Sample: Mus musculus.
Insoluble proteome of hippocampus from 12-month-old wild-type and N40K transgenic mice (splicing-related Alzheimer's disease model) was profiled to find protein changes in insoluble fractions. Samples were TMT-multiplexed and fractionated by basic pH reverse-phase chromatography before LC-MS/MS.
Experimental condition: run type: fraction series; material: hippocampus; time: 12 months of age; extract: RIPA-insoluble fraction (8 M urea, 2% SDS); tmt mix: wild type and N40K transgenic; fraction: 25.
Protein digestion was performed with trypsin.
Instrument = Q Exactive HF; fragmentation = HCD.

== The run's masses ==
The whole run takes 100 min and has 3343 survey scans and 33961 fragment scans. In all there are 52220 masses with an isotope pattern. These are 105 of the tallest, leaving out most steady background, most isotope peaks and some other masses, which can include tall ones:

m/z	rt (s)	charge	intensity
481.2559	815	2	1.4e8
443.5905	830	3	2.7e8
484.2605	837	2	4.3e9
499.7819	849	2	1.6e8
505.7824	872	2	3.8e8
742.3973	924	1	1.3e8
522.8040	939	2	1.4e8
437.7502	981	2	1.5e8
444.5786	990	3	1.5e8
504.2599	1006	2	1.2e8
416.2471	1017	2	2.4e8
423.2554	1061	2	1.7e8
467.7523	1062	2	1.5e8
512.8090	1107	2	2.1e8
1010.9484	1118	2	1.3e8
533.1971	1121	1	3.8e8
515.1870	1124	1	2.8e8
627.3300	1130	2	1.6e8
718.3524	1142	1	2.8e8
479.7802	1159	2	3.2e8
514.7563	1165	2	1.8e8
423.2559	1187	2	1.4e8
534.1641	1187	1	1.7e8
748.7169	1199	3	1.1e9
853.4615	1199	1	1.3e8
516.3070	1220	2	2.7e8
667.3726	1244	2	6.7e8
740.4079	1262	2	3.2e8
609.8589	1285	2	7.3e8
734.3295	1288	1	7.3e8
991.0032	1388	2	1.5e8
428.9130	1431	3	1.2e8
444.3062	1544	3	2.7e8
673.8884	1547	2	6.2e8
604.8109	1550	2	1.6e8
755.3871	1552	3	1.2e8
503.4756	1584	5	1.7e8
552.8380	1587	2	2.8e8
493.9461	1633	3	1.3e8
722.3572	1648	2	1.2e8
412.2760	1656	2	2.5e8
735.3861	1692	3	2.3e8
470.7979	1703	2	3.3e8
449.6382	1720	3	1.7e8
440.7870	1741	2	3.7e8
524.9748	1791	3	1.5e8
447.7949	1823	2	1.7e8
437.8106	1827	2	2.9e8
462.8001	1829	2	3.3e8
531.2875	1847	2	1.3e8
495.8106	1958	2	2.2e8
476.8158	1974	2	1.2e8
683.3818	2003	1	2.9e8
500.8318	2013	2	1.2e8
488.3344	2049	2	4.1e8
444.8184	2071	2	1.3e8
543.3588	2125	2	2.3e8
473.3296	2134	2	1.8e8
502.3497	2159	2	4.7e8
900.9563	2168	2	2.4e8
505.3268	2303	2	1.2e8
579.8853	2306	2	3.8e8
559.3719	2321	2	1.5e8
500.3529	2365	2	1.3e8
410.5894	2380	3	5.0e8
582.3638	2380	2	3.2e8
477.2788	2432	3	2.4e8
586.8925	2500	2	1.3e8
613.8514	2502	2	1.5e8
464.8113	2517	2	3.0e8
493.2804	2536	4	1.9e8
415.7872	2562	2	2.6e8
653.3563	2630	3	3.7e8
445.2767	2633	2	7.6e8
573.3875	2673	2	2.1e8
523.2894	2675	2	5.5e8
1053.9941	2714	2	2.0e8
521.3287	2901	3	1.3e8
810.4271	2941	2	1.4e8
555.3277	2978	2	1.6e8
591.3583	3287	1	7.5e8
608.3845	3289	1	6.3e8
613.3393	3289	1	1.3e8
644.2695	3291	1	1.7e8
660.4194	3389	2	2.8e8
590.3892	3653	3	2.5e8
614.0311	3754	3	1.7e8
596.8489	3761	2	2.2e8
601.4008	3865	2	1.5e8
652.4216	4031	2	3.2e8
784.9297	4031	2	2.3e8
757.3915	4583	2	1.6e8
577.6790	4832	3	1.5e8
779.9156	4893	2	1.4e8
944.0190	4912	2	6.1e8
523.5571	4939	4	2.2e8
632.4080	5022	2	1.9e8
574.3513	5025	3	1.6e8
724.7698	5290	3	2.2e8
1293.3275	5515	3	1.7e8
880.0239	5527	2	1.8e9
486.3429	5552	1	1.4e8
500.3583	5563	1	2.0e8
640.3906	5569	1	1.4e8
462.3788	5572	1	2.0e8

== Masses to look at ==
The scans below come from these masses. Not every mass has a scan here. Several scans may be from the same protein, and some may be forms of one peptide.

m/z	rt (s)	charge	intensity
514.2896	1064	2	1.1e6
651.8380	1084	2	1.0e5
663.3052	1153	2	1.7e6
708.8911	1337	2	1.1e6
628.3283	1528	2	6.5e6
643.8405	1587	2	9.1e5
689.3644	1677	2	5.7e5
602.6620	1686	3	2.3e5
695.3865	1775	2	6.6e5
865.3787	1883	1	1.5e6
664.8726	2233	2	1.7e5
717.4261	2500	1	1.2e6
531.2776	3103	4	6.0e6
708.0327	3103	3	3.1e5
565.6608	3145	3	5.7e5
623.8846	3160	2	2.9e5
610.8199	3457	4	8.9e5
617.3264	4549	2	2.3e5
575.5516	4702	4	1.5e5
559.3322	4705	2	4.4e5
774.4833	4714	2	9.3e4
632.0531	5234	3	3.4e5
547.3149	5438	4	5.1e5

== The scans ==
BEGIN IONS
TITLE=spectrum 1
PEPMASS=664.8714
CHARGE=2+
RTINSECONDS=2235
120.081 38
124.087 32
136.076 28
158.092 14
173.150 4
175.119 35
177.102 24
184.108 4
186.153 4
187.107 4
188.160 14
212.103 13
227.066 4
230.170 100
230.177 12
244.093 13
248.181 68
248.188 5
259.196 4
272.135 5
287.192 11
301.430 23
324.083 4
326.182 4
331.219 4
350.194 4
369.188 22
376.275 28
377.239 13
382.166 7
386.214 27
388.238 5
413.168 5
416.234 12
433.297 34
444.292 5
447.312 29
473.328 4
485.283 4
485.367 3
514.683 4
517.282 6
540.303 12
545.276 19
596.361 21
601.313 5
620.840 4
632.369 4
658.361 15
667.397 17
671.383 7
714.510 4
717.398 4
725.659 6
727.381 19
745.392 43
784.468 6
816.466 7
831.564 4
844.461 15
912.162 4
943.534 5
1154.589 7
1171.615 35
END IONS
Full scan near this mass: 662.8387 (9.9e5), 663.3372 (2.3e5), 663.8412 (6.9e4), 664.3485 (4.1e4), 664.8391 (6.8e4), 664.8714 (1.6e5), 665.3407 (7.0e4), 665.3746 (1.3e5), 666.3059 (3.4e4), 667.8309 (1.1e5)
Ion assignments:
158.092,y1-NH3
175.119,y1
230.170,intact tag
259.196,a1
272.135,y2-NH3
287.192,b1
369.188,y3-NH3
386.214,y3
388.238,a2
416.234,b2
485.283,y4
517.282,a3
545.276,b3
658.361,b4
671.383,y6
717.398,a5
727.381,b5-H2O
745.392,b5
784.468,y7
816.466,a6
844.461,b6
943.534,b7
Interpretation: (+229.16)-GEEISVVPNR
Match confidence: firm, 99%

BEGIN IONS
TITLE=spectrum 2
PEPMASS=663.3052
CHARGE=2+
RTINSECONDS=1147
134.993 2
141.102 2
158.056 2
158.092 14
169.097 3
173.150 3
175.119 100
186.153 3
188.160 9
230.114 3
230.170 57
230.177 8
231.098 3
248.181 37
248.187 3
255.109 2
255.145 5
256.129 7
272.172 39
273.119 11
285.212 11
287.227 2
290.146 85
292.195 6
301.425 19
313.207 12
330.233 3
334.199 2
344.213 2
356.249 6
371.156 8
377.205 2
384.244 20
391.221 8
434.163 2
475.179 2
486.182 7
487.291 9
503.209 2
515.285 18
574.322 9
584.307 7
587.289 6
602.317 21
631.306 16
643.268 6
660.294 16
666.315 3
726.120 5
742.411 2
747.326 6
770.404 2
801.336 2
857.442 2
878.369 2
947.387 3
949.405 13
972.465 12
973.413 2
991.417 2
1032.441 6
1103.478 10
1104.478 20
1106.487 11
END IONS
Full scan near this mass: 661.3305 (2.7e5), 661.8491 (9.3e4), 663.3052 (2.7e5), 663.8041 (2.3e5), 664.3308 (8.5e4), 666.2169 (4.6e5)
Ion assignments:
158.092,y1-NH3
175.119,y1
230.170,intact tag
256.129,SPA internal
273.119,y2-NH3
290.146,y2
371.156,PASD internal
377.205,b1
384.244,b2-CH4SO
475.179,y4-NH3
486.182,PASDD internal
515.285,b3-CH4SO
602.317,b4-CH4SO
631.306,precursor-CH4SO++
643.268,y6-NH3
660.294,y6
666.315,b4
747.326,y7
770.404,b6-CH4SO
857.442,b7-CH4SO
878.369,y8
949.405,y9
972.465,b8-CH4SO
Interpretation: (+229.16)-M(+15.99)AMSPASDDR
Match confidence: firm, 99%

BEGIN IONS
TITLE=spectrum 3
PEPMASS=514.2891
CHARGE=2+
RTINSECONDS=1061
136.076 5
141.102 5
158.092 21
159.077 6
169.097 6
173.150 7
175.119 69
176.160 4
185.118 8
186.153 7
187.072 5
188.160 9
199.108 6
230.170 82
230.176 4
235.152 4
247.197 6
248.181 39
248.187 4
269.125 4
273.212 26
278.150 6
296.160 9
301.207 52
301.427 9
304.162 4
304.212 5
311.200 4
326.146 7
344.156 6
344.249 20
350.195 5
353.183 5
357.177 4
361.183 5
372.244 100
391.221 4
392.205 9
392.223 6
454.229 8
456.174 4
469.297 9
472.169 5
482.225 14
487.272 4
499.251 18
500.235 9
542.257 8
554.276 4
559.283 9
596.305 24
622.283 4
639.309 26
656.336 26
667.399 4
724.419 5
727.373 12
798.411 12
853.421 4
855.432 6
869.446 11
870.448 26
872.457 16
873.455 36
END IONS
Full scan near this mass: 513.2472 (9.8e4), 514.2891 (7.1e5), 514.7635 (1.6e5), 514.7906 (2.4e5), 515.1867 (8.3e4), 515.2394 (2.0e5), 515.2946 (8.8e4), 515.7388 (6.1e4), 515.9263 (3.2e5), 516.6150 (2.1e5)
Ion assignments:
141.102,AP-CO internal
158.092,y1-NH3
159.077,TG internal
169.097,AP internal
175.119,y1
187.072,GE internal
199.108,PT internal
230.170,intact tag
273.212,a1
278.150,PPT-H2O internal
296.160,PPT internal
301.207,b1
304.162,y2
344.156,y3-NH3
344.249,a2
353.183,PPTG internal
361.183,y3
372.244,b2
469.297,b3
482.225,PPTGE internal
542.257,y5-NH3
559.283,y5
639.309,y6-NH3
656.336,y6
667.399,b5
724.419,b6
727.373,y7
Interpretation: (+229.16)-AAPPTGER
Match confidence: firm, 99%

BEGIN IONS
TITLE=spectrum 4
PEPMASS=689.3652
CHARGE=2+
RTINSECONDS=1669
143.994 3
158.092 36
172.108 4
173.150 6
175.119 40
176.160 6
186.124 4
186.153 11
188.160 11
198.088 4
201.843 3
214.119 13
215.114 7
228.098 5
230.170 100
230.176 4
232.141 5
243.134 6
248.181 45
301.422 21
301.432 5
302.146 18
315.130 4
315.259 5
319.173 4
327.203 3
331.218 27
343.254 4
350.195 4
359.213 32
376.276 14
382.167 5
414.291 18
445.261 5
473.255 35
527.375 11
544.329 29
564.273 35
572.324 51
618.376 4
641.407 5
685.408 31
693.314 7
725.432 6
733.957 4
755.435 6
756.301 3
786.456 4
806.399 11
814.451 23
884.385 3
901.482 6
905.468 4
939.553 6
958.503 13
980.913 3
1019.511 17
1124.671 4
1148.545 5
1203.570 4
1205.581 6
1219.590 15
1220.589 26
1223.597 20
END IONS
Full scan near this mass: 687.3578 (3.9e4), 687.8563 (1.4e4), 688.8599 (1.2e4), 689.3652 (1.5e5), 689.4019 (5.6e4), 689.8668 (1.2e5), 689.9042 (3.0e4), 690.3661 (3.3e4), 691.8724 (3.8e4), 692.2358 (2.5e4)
Ion assignments:
158.092,y1-NH3
175.119,y1
186.124,NV-CO internal
214.119,NV internal
215.114,y2-NH3
230.170,intact tag
232.141,y2
243.134,LE internal
302.146,y3-NH3
319.173,y3
327.203,NVL internal
331.218,a1
359.213,b1
445.261,a2
473.255,b2
544.329,a3
564.273,y6
572.324,b3
685.408,b4
693.314,y7
786.456,a5
806.399,y8
814.451,b5
901.482,b6
905.468,y9
958.503,b7
1019.511,y10
Interpretation: (+229.16)-ENVLESGTSGR
Match confidence: firm, 99%

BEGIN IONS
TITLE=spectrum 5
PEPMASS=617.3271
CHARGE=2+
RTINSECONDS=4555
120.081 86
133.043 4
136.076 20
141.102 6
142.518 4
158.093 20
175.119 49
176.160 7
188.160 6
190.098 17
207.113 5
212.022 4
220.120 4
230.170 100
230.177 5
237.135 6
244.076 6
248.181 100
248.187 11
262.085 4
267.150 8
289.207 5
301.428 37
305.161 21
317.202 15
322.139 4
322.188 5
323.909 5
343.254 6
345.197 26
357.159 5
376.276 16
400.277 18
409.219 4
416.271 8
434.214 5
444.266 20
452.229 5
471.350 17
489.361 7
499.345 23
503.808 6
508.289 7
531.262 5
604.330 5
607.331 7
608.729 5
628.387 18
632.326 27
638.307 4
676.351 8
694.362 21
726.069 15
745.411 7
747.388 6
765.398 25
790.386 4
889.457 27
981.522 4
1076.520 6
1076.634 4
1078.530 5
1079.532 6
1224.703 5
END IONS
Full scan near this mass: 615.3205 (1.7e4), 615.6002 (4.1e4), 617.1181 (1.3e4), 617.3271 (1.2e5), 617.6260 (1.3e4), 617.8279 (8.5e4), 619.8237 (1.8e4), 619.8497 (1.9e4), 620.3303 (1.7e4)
Ion assignments:
120.081,Imm-F
136.076,Imm-Y
158.093,y1-NH3
175.119,y1
230.170,intact tag
305.161,y2-NH3
317.202,a1
322.139,YSA internal
322.188,y2
345.197,b1
416.271,a2
444.266,b2
452.229,y3-NH3
607.331,b3
676.351,b4-H2O
694.362,b4
747.388,b5-H2O
765.398,b5
790.386,y6
889.457,y7
Interpretation: (+229.16)-DVYSAFFR
Match confidence: firm, 99%

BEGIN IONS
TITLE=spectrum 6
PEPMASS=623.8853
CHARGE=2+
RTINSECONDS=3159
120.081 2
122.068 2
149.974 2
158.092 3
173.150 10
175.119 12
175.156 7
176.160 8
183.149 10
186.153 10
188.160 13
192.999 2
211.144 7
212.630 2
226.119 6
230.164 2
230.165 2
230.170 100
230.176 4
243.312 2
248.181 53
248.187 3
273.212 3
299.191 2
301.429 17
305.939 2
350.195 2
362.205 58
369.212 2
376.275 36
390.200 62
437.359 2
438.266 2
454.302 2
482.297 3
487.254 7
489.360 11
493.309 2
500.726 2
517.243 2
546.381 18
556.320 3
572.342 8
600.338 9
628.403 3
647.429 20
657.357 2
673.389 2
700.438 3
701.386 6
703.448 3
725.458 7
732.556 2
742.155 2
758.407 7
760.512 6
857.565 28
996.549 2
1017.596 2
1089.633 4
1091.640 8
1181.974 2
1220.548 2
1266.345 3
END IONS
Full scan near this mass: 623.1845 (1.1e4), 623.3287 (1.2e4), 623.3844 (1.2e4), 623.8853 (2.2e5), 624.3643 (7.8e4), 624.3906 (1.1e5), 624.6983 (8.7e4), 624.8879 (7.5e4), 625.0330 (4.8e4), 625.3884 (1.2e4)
Ion assignments:
183.149,PL-CO internal
211.144,PL internal
230.170,intact tag
362.205,a1
369.212,PLTG internal
376.275,y1
390.200,b1
482.297,PLTGL internal
487.254,b2
489.360,y2
546.381,y3
572.342,a3
600.338,b3
647.429,y4
673.389,a4
701.386,b4
758.407,b5
760.512,y5
857.565,y6
Interpretation: (+229.16)-C(+57.02)PLTGLK(+229.16)
Match confidence: firm, 99%

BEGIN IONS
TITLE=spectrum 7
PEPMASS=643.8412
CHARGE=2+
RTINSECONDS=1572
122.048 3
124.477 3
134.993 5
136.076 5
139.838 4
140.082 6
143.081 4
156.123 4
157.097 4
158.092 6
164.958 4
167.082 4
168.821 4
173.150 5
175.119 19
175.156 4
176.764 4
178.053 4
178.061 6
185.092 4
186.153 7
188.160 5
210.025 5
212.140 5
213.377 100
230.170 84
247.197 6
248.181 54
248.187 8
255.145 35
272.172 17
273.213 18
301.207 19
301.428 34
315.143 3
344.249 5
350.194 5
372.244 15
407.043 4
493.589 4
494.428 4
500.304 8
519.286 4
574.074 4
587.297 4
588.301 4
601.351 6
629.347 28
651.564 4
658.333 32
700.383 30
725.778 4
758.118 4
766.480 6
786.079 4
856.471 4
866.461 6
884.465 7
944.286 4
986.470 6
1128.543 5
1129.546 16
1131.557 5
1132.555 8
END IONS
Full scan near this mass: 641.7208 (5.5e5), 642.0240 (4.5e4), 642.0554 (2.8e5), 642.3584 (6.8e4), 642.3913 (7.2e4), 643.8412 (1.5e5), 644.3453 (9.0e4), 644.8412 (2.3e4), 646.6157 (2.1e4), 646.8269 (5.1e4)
Ion assignments:
158.092,y1-NH3
175.119,y1
230.170,intact tag
255.145,y2-NH3
272.172,y2
273.213,a1
301.207,b1
344.249,a2
372.244,b2
500.304,b3
587.297,y5
601.351,a4
629.347,b4
658.333,y6
700.383,b5
856.471,a7
866.461,b7-H2O
884.465,b7
986.470,y9
Interpretation: (+229.16)-AAQEAPSMPR
Match confidence: firm, 99%

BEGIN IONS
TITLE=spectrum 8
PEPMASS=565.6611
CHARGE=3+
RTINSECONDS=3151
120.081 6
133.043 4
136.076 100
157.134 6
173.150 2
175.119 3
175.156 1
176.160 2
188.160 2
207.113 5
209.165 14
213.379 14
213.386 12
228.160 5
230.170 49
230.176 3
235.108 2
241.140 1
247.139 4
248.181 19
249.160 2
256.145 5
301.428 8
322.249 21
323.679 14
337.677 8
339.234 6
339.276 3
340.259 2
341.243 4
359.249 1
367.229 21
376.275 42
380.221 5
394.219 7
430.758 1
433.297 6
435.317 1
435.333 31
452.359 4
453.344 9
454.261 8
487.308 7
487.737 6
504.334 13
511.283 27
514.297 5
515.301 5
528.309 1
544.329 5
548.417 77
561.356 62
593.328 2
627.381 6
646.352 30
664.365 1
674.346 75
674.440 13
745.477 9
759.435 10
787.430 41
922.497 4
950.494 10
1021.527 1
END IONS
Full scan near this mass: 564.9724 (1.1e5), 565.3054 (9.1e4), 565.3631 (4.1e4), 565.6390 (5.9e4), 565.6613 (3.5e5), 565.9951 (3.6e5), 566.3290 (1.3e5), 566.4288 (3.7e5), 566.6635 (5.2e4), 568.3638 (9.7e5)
Ion assignments:
136.076,Imm-Y
207.113,YA-CO internal
230.170,intact tag
235.108,YA internal
247.139,b3-H2O++
256.145,b3++
337.677,b4++
339.234,a1
359.249,y1-NH3
367.229,b1
376.275,y1
394.219,b5++
454.261,b2
487.308,y2-NH3
504.334,y2
511.283,b3
544.329,y3-NH3
561.356,y3
646.352,a4
674.346,b4
674.440,y4
745.477,y5
759.435,a5
787.430,b5
922.497,a6
950.494,b6
1021.527,b7
Interpretation: (+229.16)-HSGYLYALGQK(+229.16)
Match confidence: firm, 99%

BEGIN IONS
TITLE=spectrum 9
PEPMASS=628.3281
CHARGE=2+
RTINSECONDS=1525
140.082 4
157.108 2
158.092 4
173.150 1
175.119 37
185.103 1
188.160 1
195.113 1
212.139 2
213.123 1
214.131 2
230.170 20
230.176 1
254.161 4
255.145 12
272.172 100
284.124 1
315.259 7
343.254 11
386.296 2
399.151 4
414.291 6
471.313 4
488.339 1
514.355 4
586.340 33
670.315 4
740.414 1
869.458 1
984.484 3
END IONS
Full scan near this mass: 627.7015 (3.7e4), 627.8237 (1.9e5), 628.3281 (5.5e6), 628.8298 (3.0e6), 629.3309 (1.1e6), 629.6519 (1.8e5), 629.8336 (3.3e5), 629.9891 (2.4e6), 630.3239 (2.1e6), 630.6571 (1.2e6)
Ion assignments:
157.108,y1-H2O
158.092,y1-NH3
175.119,y1
230.170,intact tag
254.161,y2-H2O
255.145,y2-NH3
272.172,y2
284.124,PGE internal
315.259,a1
343.254,b1
386.296,a2
399.151,DPGE internal
414.291,b2
471.313,b3
586.340,b4
670.315,y6
740.414,b6
869.458,b7
984.484,b8
Interpretation: (+229.16)-LAGDPGEDPR
Match confidence: firm, 99%

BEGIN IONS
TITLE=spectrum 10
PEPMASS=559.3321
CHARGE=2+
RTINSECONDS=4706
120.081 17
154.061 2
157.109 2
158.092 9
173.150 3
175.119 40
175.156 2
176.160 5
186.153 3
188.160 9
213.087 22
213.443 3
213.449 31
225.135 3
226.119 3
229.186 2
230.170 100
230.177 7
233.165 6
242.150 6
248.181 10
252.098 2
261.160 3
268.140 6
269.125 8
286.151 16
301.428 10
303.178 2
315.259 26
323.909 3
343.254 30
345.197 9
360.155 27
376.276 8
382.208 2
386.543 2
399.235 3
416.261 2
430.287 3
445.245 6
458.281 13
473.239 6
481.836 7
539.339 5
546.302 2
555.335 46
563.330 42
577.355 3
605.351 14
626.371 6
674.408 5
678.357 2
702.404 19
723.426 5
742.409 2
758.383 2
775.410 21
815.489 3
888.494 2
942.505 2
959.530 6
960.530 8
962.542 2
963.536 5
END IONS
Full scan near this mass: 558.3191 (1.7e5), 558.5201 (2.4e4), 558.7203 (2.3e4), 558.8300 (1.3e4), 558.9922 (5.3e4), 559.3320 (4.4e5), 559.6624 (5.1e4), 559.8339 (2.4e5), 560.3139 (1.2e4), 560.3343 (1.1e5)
Ion assignments:
120.081,Imm-F
157.109,y1-H2O
158.092,y1-NH3
175.119,y1
213.087,PD internal
230.170,intact tag
233.165,FL-CO internal
242.150,LQ internal
261.160,FL internal
286.151,y2-NH3
303.178,y2
315.259,a1
343.254,b1
360.155,PDF internal
399.235,y3-NH3
416.261,y3
473.239,PDFL internal
546.302,y4-NH3
555.335,b3
563.330,y4
674.408,a4
678.357,y5
702.404,b4
758.383,y6-NH3
775.410,y6
815.489,b5
Interpretation: (+229.16)-LPDFLQR
Match confidence: firm, 99%
Likely also present: (+229.16)-DLFHIPPSYK(+229.16) (3+), giving y1 376.276, b2 458.281, y2 539.339, b3 605.351, y3 626.371, y4 723.426, b4 742.409

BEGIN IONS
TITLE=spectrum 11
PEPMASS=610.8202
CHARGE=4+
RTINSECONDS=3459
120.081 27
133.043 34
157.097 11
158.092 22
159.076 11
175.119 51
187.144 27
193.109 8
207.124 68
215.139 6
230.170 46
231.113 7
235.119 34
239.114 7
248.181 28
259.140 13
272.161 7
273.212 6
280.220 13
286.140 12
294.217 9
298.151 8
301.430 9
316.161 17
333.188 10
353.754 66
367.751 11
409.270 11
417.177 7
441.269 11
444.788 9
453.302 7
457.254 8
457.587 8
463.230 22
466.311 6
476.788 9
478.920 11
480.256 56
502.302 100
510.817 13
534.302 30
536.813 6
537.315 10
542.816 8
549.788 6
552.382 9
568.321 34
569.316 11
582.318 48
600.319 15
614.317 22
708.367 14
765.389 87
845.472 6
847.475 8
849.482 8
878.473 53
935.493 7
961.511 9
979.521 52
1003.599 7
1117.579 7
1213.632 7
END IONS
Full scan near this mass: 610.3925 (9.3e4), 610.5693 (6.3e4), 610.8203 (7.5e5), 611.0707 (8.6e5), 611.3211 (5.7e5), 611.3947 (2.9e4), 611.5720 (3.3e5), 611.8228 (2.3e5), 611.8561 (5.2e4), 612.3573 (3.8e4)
Ion assignments:
120.081,Imm-F
133.043,Imm-C(cam)
157.097,GV internal
158.092,y1-NH3
159.076,GT internal
175.119,y1
187.144,TI-CO internal
207.124,PH-CO internal
215.139,TI internal
230.170,intact tag
235.119,PH internal
239.114,HT internal
259.140,y2-NH3
272.161,TIG internal
286.140,GVE internal
294.217,b1++
316.161,y3-NH3
333.188,y3
367.751,b2++
441.269,b3++
463.230,y4-NH3
476.788,b4++
480.256,y4
534.302,b5++
549.788,y10-H2O++
614.317,b6++
708.367,y6
765.389,y7
878.473,y8
961.511,y9-H2O
979.521,y9
1003.599,b5-CH4SO
1213.632,y11
Interpretation: (+229.16)-K(+229.16)FM(+15.99)ADC(+57.02)PHTIGVEFGTR
Match confidence: firm, 99%

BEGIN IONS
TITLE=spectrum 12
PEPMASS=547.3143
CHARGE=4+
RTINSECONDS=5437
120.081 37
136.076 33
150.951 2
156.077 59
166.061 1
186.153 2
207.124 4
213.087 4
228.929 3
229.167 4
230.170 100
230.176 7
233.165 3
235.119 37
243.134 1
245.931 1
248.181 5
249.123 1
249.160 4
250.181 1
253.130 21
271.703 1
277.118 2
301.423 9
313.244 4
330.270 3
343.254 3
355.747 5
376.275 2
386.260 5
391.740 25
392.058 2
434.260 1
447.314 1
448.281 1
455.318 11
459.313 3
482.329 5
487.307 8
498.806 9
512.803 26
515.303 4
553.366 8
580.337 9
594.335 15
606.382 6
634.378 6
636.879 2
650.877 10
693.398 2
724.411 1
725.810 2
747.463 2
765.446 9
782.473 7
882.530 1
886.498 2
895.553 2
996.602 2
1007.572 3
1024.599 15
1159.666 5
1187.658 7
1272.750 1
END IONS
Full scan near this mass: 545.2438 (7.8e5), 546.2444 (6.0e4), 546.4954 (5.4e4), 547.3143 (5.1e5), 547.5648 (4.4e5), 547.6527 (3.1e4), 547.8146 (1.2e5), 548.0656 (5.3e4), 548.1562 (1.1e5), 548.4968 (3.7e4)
Ion assignments:
120.081,Imm-F
136.076,Imm-Y
156.077,y1
213.087,PD internal
230.170,intact tag
235.119,y2-H2O
243.134,LE internal
249.123,FE-CO internal
250.181,b2++
253.130,y2
277.118,FE internal
343.254,b1
391.740,b5++
448.281,b6++
455.318,K(+229.16)P internal
459.313,EK(+229.16)-CO internal
482.329,b2-NH3
487.307,EK(+229.16) internal
512.803,b7++
553.366,b3-NH3
594.335,b8++
634.378,FEK(+229.16) internal
650.877,b9++
724.411,b10++
747.463,LFEK(+229.16) internal
765.446,b5-NH3
782.473,b5
886.498,y5
895.553,b6
996.602,a7
1007.572,b7-NH3
1024.599,b7
1159.666,a8
1187.658,b8
Interpretation: (+229.16)-LRAPDLEYLFEK(+229.16)PH
Match confidence: firm, 99%

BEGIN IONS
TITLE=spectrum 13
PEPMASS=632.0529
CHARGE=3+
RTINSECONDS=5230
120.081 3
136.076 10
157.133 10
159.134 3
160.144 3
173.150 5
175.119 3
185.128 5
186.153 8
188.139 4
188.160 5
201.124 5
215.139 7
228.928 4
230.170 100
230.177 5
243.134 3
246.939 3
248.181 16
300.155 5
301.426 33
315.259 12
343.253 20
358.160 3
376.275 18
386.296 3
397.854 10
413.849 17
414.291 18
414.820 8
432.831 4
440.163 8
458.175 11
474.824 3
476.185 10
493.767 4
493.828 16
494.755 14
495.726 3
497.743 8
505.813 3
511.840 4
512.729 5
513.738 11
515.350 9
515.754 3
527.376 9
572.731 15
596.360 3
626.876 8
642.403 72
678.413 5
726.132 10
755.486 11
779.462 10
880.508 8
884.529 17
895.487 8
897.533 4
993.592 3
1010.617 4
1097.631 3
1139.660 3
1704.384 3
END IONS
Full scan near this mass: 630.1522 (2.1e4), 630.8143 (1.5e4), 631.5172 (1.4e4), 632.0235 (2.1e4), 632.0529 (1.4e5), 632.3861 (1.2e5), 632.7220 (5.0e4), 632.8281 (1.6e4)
Ion assignments:
136.076,Imm-Y
230.170,intact tag
300.155,ALD internal
315.259,a1
343.253,b1
358.160,DIE internal
376.275,y1
386.296,a2
414.291,b2
505.813,y6++
515.350,y2-NH3
527.376,b3
626.876,y8++
642.403,b4
678.413,y3-NH3
755.486,b5
779.462,y4-NH3
880.508,y5-NH3
884.529,b6
897.533,y5
993.592,y6-NH3
1010.617,y6
1139.660,y7
Interpretation: (+229.16)-LALDIEITTYRK(+229.16)
Match confidence: firm, 99%

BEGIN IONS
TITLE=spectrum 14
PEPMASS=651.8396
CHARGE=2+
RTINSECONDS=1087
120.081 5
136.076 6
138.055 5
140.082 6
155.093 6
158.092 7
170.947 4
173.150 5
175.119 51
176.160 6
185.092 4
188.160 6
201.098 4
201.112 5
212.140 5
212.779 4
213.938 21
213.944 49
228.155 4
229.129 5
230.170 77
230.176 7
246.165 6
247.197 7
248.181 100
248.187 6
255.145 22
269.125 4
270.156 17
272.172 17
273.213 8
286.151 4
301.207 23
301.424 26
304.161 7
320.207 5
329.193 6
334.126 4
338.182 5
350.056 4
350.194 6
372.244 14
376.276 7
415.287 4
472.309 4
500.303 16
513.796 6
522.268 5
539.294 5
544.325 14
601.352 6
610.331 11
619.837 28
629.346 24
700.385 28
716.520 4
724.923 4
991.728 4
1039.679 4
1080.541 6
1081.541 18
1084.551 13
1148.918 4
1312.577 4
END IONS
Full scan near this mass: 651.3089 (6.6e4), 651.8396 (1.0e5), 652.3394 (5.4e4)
Compared with scan 7, the neutral mass is about 16.00 Da heavier. Shared peaks include that scan's b1, b2, b3, b4, b5, y1 and y2.
Ion assignments:
158.092,y1-NH3
175.119,y1
230.170,intact tag
255.145,y2-NH3
272.172,y2
273.213,a1
301.207,b1
372.244,b2
472.309,a3
500.303,b3
539.294,y5-CH4SO
601.352,a4
610.331,y6-CH4SO
619.837,precursor-CH4SO++
629.346,b4
700.385,b5
Interpretation: (+229.16)-AAQEAPSM(+15.99)PR
Match confidence: firm, 99%

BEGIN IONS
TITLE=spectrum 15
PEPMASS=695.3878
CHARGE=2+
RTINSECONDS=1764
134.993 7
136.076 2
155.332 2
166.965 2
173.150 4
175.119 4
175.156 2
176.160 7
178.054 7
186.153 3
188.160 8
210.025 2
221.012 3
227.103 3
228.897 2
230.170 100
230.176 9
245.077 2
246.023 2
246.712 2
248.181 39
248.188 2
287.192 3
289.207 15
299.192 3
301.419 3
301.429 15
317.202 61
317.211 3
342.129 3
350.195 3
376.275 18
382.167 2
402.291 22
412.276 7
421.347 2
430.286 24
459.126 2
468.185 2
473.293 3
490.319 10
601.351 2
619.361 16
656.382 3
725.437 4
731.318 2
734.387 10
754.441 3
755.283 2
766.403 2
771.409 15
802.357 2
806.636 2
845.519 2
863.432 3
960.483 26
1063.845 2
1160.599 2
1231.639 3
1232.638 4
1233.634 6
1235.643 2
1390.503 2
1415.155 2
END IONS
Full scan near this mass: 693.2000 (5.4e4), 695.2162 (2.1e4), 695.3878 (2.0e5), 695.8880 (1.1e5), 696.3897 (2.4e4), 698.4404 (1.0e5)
Ion assignments:
227.103,PE internal
230.170,intact tag
245.077,ED internal
289.207,a1
317.202,b1
342.129,PED internal
376.275,y1
402.291,a2
412.276,b2-H2O
430.286,b2
473.293,y2-NH3
490.319,y2
601.351,y3-H2O
619.361,y3
656.382,b4
734.387,y4
771.409,b5
863.432,y5
960.483,y6
Interpretation: (+229.16)-SLPEDENK(+229.16)
Match confidence: firm, 99%

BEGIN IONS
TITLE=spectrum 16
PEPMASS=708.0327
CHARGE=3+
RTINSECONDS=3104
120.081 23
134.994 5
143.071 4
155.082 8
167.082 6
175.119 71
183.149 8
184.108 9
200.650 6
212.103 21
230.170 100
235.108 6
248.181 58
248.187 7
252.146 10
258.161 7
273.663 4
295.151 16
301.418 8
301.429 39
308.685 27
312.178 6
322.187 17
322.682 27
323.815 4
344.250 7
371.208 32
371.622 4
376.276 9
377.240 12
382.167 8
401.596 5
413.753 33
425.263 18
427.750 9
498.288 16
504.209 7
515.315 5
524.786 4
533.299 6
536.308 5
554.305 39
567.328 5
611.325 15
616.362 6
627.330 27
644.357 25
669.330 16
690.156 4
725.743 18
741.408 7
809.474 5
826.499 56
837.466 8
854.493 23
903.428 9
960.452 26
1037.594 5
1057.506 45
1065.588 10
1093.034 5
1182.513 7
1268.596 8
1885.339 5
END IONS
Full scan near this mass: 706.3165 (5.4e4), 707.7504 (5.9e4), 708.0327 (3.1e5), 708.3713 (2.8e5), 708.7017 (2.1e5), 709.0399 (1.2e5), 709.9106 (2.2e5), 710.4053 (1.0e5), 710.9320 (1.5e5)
Ion assignments:
120.081,Imm-F
155.082,PG internal
175.119,y1
184.108,PN-CO internal
212.103,PN internal
230.170,intact tag
235.108,SF internal
258.161,b2++
295.151,y2-NH3
312.178,y2
322.682,b3++
371.208,b4++
425.263,y3
427.750,b5++
498.288,b2-NH3
504.209,PGSFD internal
515.315,b2
524.786,b7-NH3++
533.299,b7++
554.305,y4
616.362,a3
627.330,b3-NH3
644.357,b3
669.330,y5
741.408,b4
826.499,a5
837.466,b5-NH3
854.493,b5
903.428,y7
960.452,y8
1037.594,a7
1057.506,y9
1065.588,b7
1268.596,y11
Interpretation: (+229.16)-REEPLPNPGSFDELHR
Match confidence: firm, 99%

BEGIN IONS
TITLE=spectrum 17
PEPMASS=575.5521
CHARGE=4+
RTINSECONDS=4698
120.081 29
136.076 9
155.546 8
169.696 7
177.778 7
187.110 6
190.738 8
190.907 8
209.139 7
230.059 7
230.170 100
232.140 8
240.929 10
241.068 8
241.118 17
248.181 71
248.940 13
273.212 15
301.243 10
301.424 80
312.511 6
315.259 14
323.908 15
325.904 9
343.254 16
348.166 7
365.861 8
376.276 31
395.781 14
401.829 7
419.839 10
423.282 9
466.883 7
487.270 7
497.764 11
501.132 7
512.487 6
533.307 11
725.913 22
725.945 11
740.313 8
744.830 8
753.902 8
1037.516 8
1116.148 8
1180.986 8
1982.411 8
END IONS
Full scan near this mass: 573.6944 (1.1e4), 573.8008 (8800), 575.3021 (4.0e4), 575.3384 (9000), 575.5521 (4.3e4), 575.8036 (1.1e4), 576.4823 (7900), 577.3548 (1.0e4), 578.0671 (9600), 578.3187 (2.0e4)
Ion assignments: no assignments
Interpretation: no confident match

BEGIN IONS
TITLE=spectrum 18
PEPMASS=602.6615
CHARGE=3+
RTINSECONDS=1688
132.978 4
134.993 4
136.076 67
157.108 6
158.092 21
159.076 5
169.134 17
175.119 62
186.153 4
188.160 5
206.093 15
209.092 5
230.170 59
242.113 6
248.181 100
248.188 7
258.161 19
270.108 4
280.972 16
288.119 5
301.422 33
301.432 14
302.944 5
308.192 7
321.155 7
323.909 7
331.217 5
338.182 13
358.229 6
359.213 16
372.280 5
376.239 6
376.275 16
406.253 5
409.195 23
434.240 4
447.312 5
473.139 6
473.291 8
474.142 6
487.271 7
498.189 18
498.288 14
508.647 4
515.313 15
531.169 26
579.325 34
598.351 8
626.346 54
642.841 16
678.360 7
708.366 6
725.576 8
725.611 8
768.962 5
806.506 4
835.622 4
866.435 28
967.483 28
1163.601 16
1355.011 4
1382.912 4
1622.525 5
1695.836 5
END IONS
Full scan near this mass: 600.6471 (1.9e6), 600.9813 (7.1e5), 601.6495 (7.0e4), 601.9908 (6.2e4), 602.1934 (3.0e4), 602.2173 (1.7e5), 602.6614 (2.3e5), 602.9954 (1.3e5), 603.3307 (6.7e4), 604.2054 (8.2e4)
Ion assignments:
136.076,Imm-Y
157.108,y1-H2O
158.092,y1-NH3
159.076,TG internal
175.119,y1
230.170,intact tag
258.161,b2++
270.108,GTE-H2O internal
288.119,GTE internal
321.155,y2-NH3
331.217,a1
338.182,y2
359.213,b1
434.240,y3-NH3
498.288,b2-NH3
515.313,b2
579.325,y5
626.346,b3-NH3
642.841,b10++
678.360,b11++
708.366,y6
866.435,y8
967.483,y9
1163.601,y11
Interpretation: (+229.16)-ERQPVTGTEGALYR
Match confidence: firm, 99%

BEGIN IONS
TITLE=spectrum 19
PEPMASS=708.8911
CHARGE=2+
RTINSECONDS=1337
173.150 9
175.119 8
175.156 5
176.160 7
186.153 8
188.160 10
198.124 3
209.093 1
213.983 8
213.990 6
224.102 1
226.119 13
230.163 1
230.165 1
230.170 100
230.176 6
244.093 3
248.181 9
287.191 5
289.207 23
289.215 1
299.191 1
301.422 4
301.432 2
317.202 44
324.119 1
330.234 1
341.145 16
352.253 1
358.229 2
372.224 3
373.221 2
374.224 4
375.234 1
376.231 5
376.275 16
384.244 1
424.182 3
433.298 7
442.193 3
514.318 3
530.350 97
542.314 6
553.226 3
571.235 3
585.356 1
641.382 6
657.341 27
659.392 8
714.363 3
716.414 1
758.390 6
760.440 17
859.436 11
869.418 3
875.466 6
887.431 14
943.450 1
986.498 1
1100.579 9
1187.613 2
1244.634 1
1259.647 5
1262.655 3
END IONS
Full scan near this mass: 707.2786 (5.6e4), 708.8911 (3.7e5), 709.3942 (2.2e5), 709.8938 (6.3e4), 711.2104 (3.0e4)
Ion assignments:
198.124,PQ-CO internal
226.119,PQ internal
230.170,intact tag
244.093,QD internal
289.207,a1
317.202,b1
341.145,PQD internal
376.275,y1
433.298,y2
442.193,PQDT internal
514.318,a3
530.350,y3
542.314,b3
571.235,PQDTE internal
641.382,y4-H2O
657.341,b4
659.392,y4
758.390,b5
760.440,y5
859.436,a6
869.418,b6-H2O
875.466,y6
887.431,b6
986.498,y7-NH3
1100.579,y8
Interpretation: (+229.16)-SPQDTEPGK(+229.16)
Match confidence: firm, 99%

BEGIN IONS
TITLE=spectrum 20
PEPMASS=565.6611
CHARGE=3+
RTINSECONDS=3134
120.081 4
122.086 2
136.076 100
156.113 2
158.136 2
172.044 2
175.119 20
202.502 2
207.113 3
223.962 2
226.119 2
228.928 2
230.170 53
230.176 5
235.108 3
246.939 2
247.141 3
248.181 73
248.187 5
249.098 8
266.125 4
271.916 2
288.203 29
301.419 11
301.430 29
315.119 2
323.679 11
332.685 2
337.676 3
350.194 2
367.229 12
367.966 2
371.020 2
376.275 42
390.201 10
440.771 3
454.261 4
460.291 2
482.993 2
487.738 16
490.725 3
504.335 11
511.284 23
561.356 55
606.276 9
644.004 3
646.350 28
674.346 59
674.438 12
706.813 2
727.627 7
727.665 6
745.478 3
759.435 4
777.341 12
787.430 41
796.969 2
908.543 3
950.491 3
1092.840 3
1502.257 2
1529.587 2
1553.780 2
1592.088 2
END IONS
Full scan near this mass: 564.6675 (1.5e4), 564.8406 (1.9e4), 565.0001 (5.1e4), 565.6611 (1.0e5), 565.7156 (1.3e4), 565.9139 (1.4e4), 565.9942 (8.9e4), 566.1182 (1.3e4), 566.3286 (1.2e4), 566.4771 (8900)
Same precursor as scan 8 and at about the same time. Shared peaks include scan 8's b4++, b5, b6, y1, y2, y3, y4 and y5.
Ion assignments:
136.076,Imm-Y
207.113,YA-CO internal
230.170,intact tag
235.108,YA internal
247.141,b3-H2O++
337.676,b4++
367.229,b1
376.275,y1
454.261,b2
504.335,y2
511.284,b3
561.356,y3
646.350,a4
674.346,b4
674.438,y4
745.478,y5
759.435,a5
787.430,b5
908.543,y6
950.491,b6
Interpretation: (+229.16)-HSGYLYALGQK(+229.16)
Match confidence: firm, 99%

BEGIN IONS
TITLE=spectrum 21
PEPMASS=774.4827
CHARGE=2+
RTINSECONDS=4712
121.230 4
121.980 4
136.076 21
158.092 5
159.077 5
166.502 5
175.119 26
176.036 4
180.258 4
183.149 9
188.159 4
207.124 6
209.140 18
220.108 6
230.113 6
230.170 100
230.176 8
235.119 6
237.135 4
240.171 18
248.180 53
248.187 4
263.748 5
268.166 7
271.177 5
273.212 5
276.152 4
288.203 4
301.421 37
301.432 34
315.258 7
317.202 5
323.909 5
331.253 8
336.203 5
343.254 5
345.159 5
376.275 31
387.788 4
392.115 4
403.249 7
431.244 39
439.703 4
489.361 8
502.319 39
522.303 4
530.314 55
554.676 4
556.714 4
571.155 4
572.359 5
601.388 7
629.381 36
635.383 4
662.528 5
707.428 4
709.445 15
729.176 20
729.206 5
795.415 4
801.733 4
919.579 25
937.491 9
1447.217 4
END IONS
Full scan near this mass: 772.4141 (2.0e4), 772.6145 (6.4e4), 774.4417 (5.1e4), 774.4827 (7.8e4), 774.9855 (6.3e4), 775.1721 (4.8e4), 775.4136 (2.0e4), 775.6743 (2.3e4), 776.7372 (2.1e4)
Ion assignments:
136.076,Imm-Y
230.170,intact tag
268.166,PIG internal
317.202,b1
376.275,y1
403.249,a2
431.244,b2
489.361,y2
502.319,a3
530.314,b3
601.388,a4
629.381,b4
709.445,y4
919.579,y6
Interpretation: (+229.16)-SNVVPIGYIK(+229.16)
Match confidence: firm, 99%

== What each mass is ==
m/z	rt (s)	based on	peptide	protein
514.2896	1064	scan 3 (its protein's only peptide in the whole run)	(+229.16)-AAPPTGER	Nlgn4l (rests on one peptide)
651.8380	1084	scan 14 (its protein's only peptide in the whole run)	(+229.16)-AAQEAPSM(+15.99)PR	Ado (rests on one peptide)
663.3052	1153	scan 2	(+229.16)-M(+15.99)AMSPASDDR	Gpc1
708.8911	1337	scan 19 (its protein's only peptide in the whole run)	(+229.16)-SPQDTEPGK(+229.16)	Parm1 (rests on one peptide)
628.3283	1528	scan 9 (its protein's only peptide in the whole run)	(+229.16)-LAGDPGEDPR	Pdxp (rests on one peptide)
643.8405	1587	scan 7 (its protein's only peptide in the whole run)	(+229.16)-AAQEAPSMPR	Ado (rests on one peptide)
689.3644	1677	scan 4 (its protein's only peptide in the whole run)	(+229.16)-ENVLESGTSGR	Kirrel3 (rests on one peptide)
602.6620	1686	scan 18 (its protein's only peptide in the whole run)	(+229.16)-ERQPVTGTEGALYR	Lmcd1 (rests on one peptide)
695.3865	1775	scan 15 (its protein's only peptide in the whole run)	(+229.16)-SLPEDENK(+229.16)	Ubr2 (rests on one peptide)
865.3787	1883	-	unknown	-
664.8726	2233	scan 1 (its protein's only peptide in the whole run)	(+229.16)-GEEISVVPNR	Il36rn (rests on one peptide)
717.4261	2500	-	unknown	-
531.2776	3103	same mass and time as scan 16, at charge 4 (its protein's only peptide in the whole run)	(+229.16)-REEPLPNPGSFDELHR	Tomm40l (rests on one peptide)
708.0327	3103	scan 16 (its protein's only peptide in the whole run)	(+229.16)-REEPLPNPGSFDELHR	Tomm40l (rests on one peptide)
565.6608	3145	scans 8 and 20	(+229.16)-HSGYLYALGQK(+229.16)	Cadps2
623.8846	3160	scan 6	(+229.16)-C(+57.02)PLTGLK(+229.16)	Trappc8
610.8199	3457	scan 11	(+229.16)-K(+229.16)FM(+15.99)ADC(+57.02)PHTIGVEFGTR	Rab14
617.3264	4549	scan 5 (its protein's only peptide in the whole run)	(+229.16)-DVYSAFFR	Efcab6 (rests on one peptide)
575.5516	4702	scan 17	unknown	-
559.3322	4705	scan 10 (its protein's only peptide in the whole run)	(+229.16)-LPDFLQR	Ulk1 (rests on one peptide)
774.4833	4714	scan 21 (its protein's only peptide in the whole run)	(+229.16)-SNVVPIGYIK(+229.16)	Armc3 (rests on one peptide)
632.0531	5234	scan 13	(+229.16)-LALDIEITTYRK(+229.16)	Krt8 (or a close relative)
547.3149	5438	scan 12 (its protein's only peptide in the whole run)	(+229.16)-LRAPDLEYLFEK(+229.16)PH	Sdhaf2 (rests on one peptide)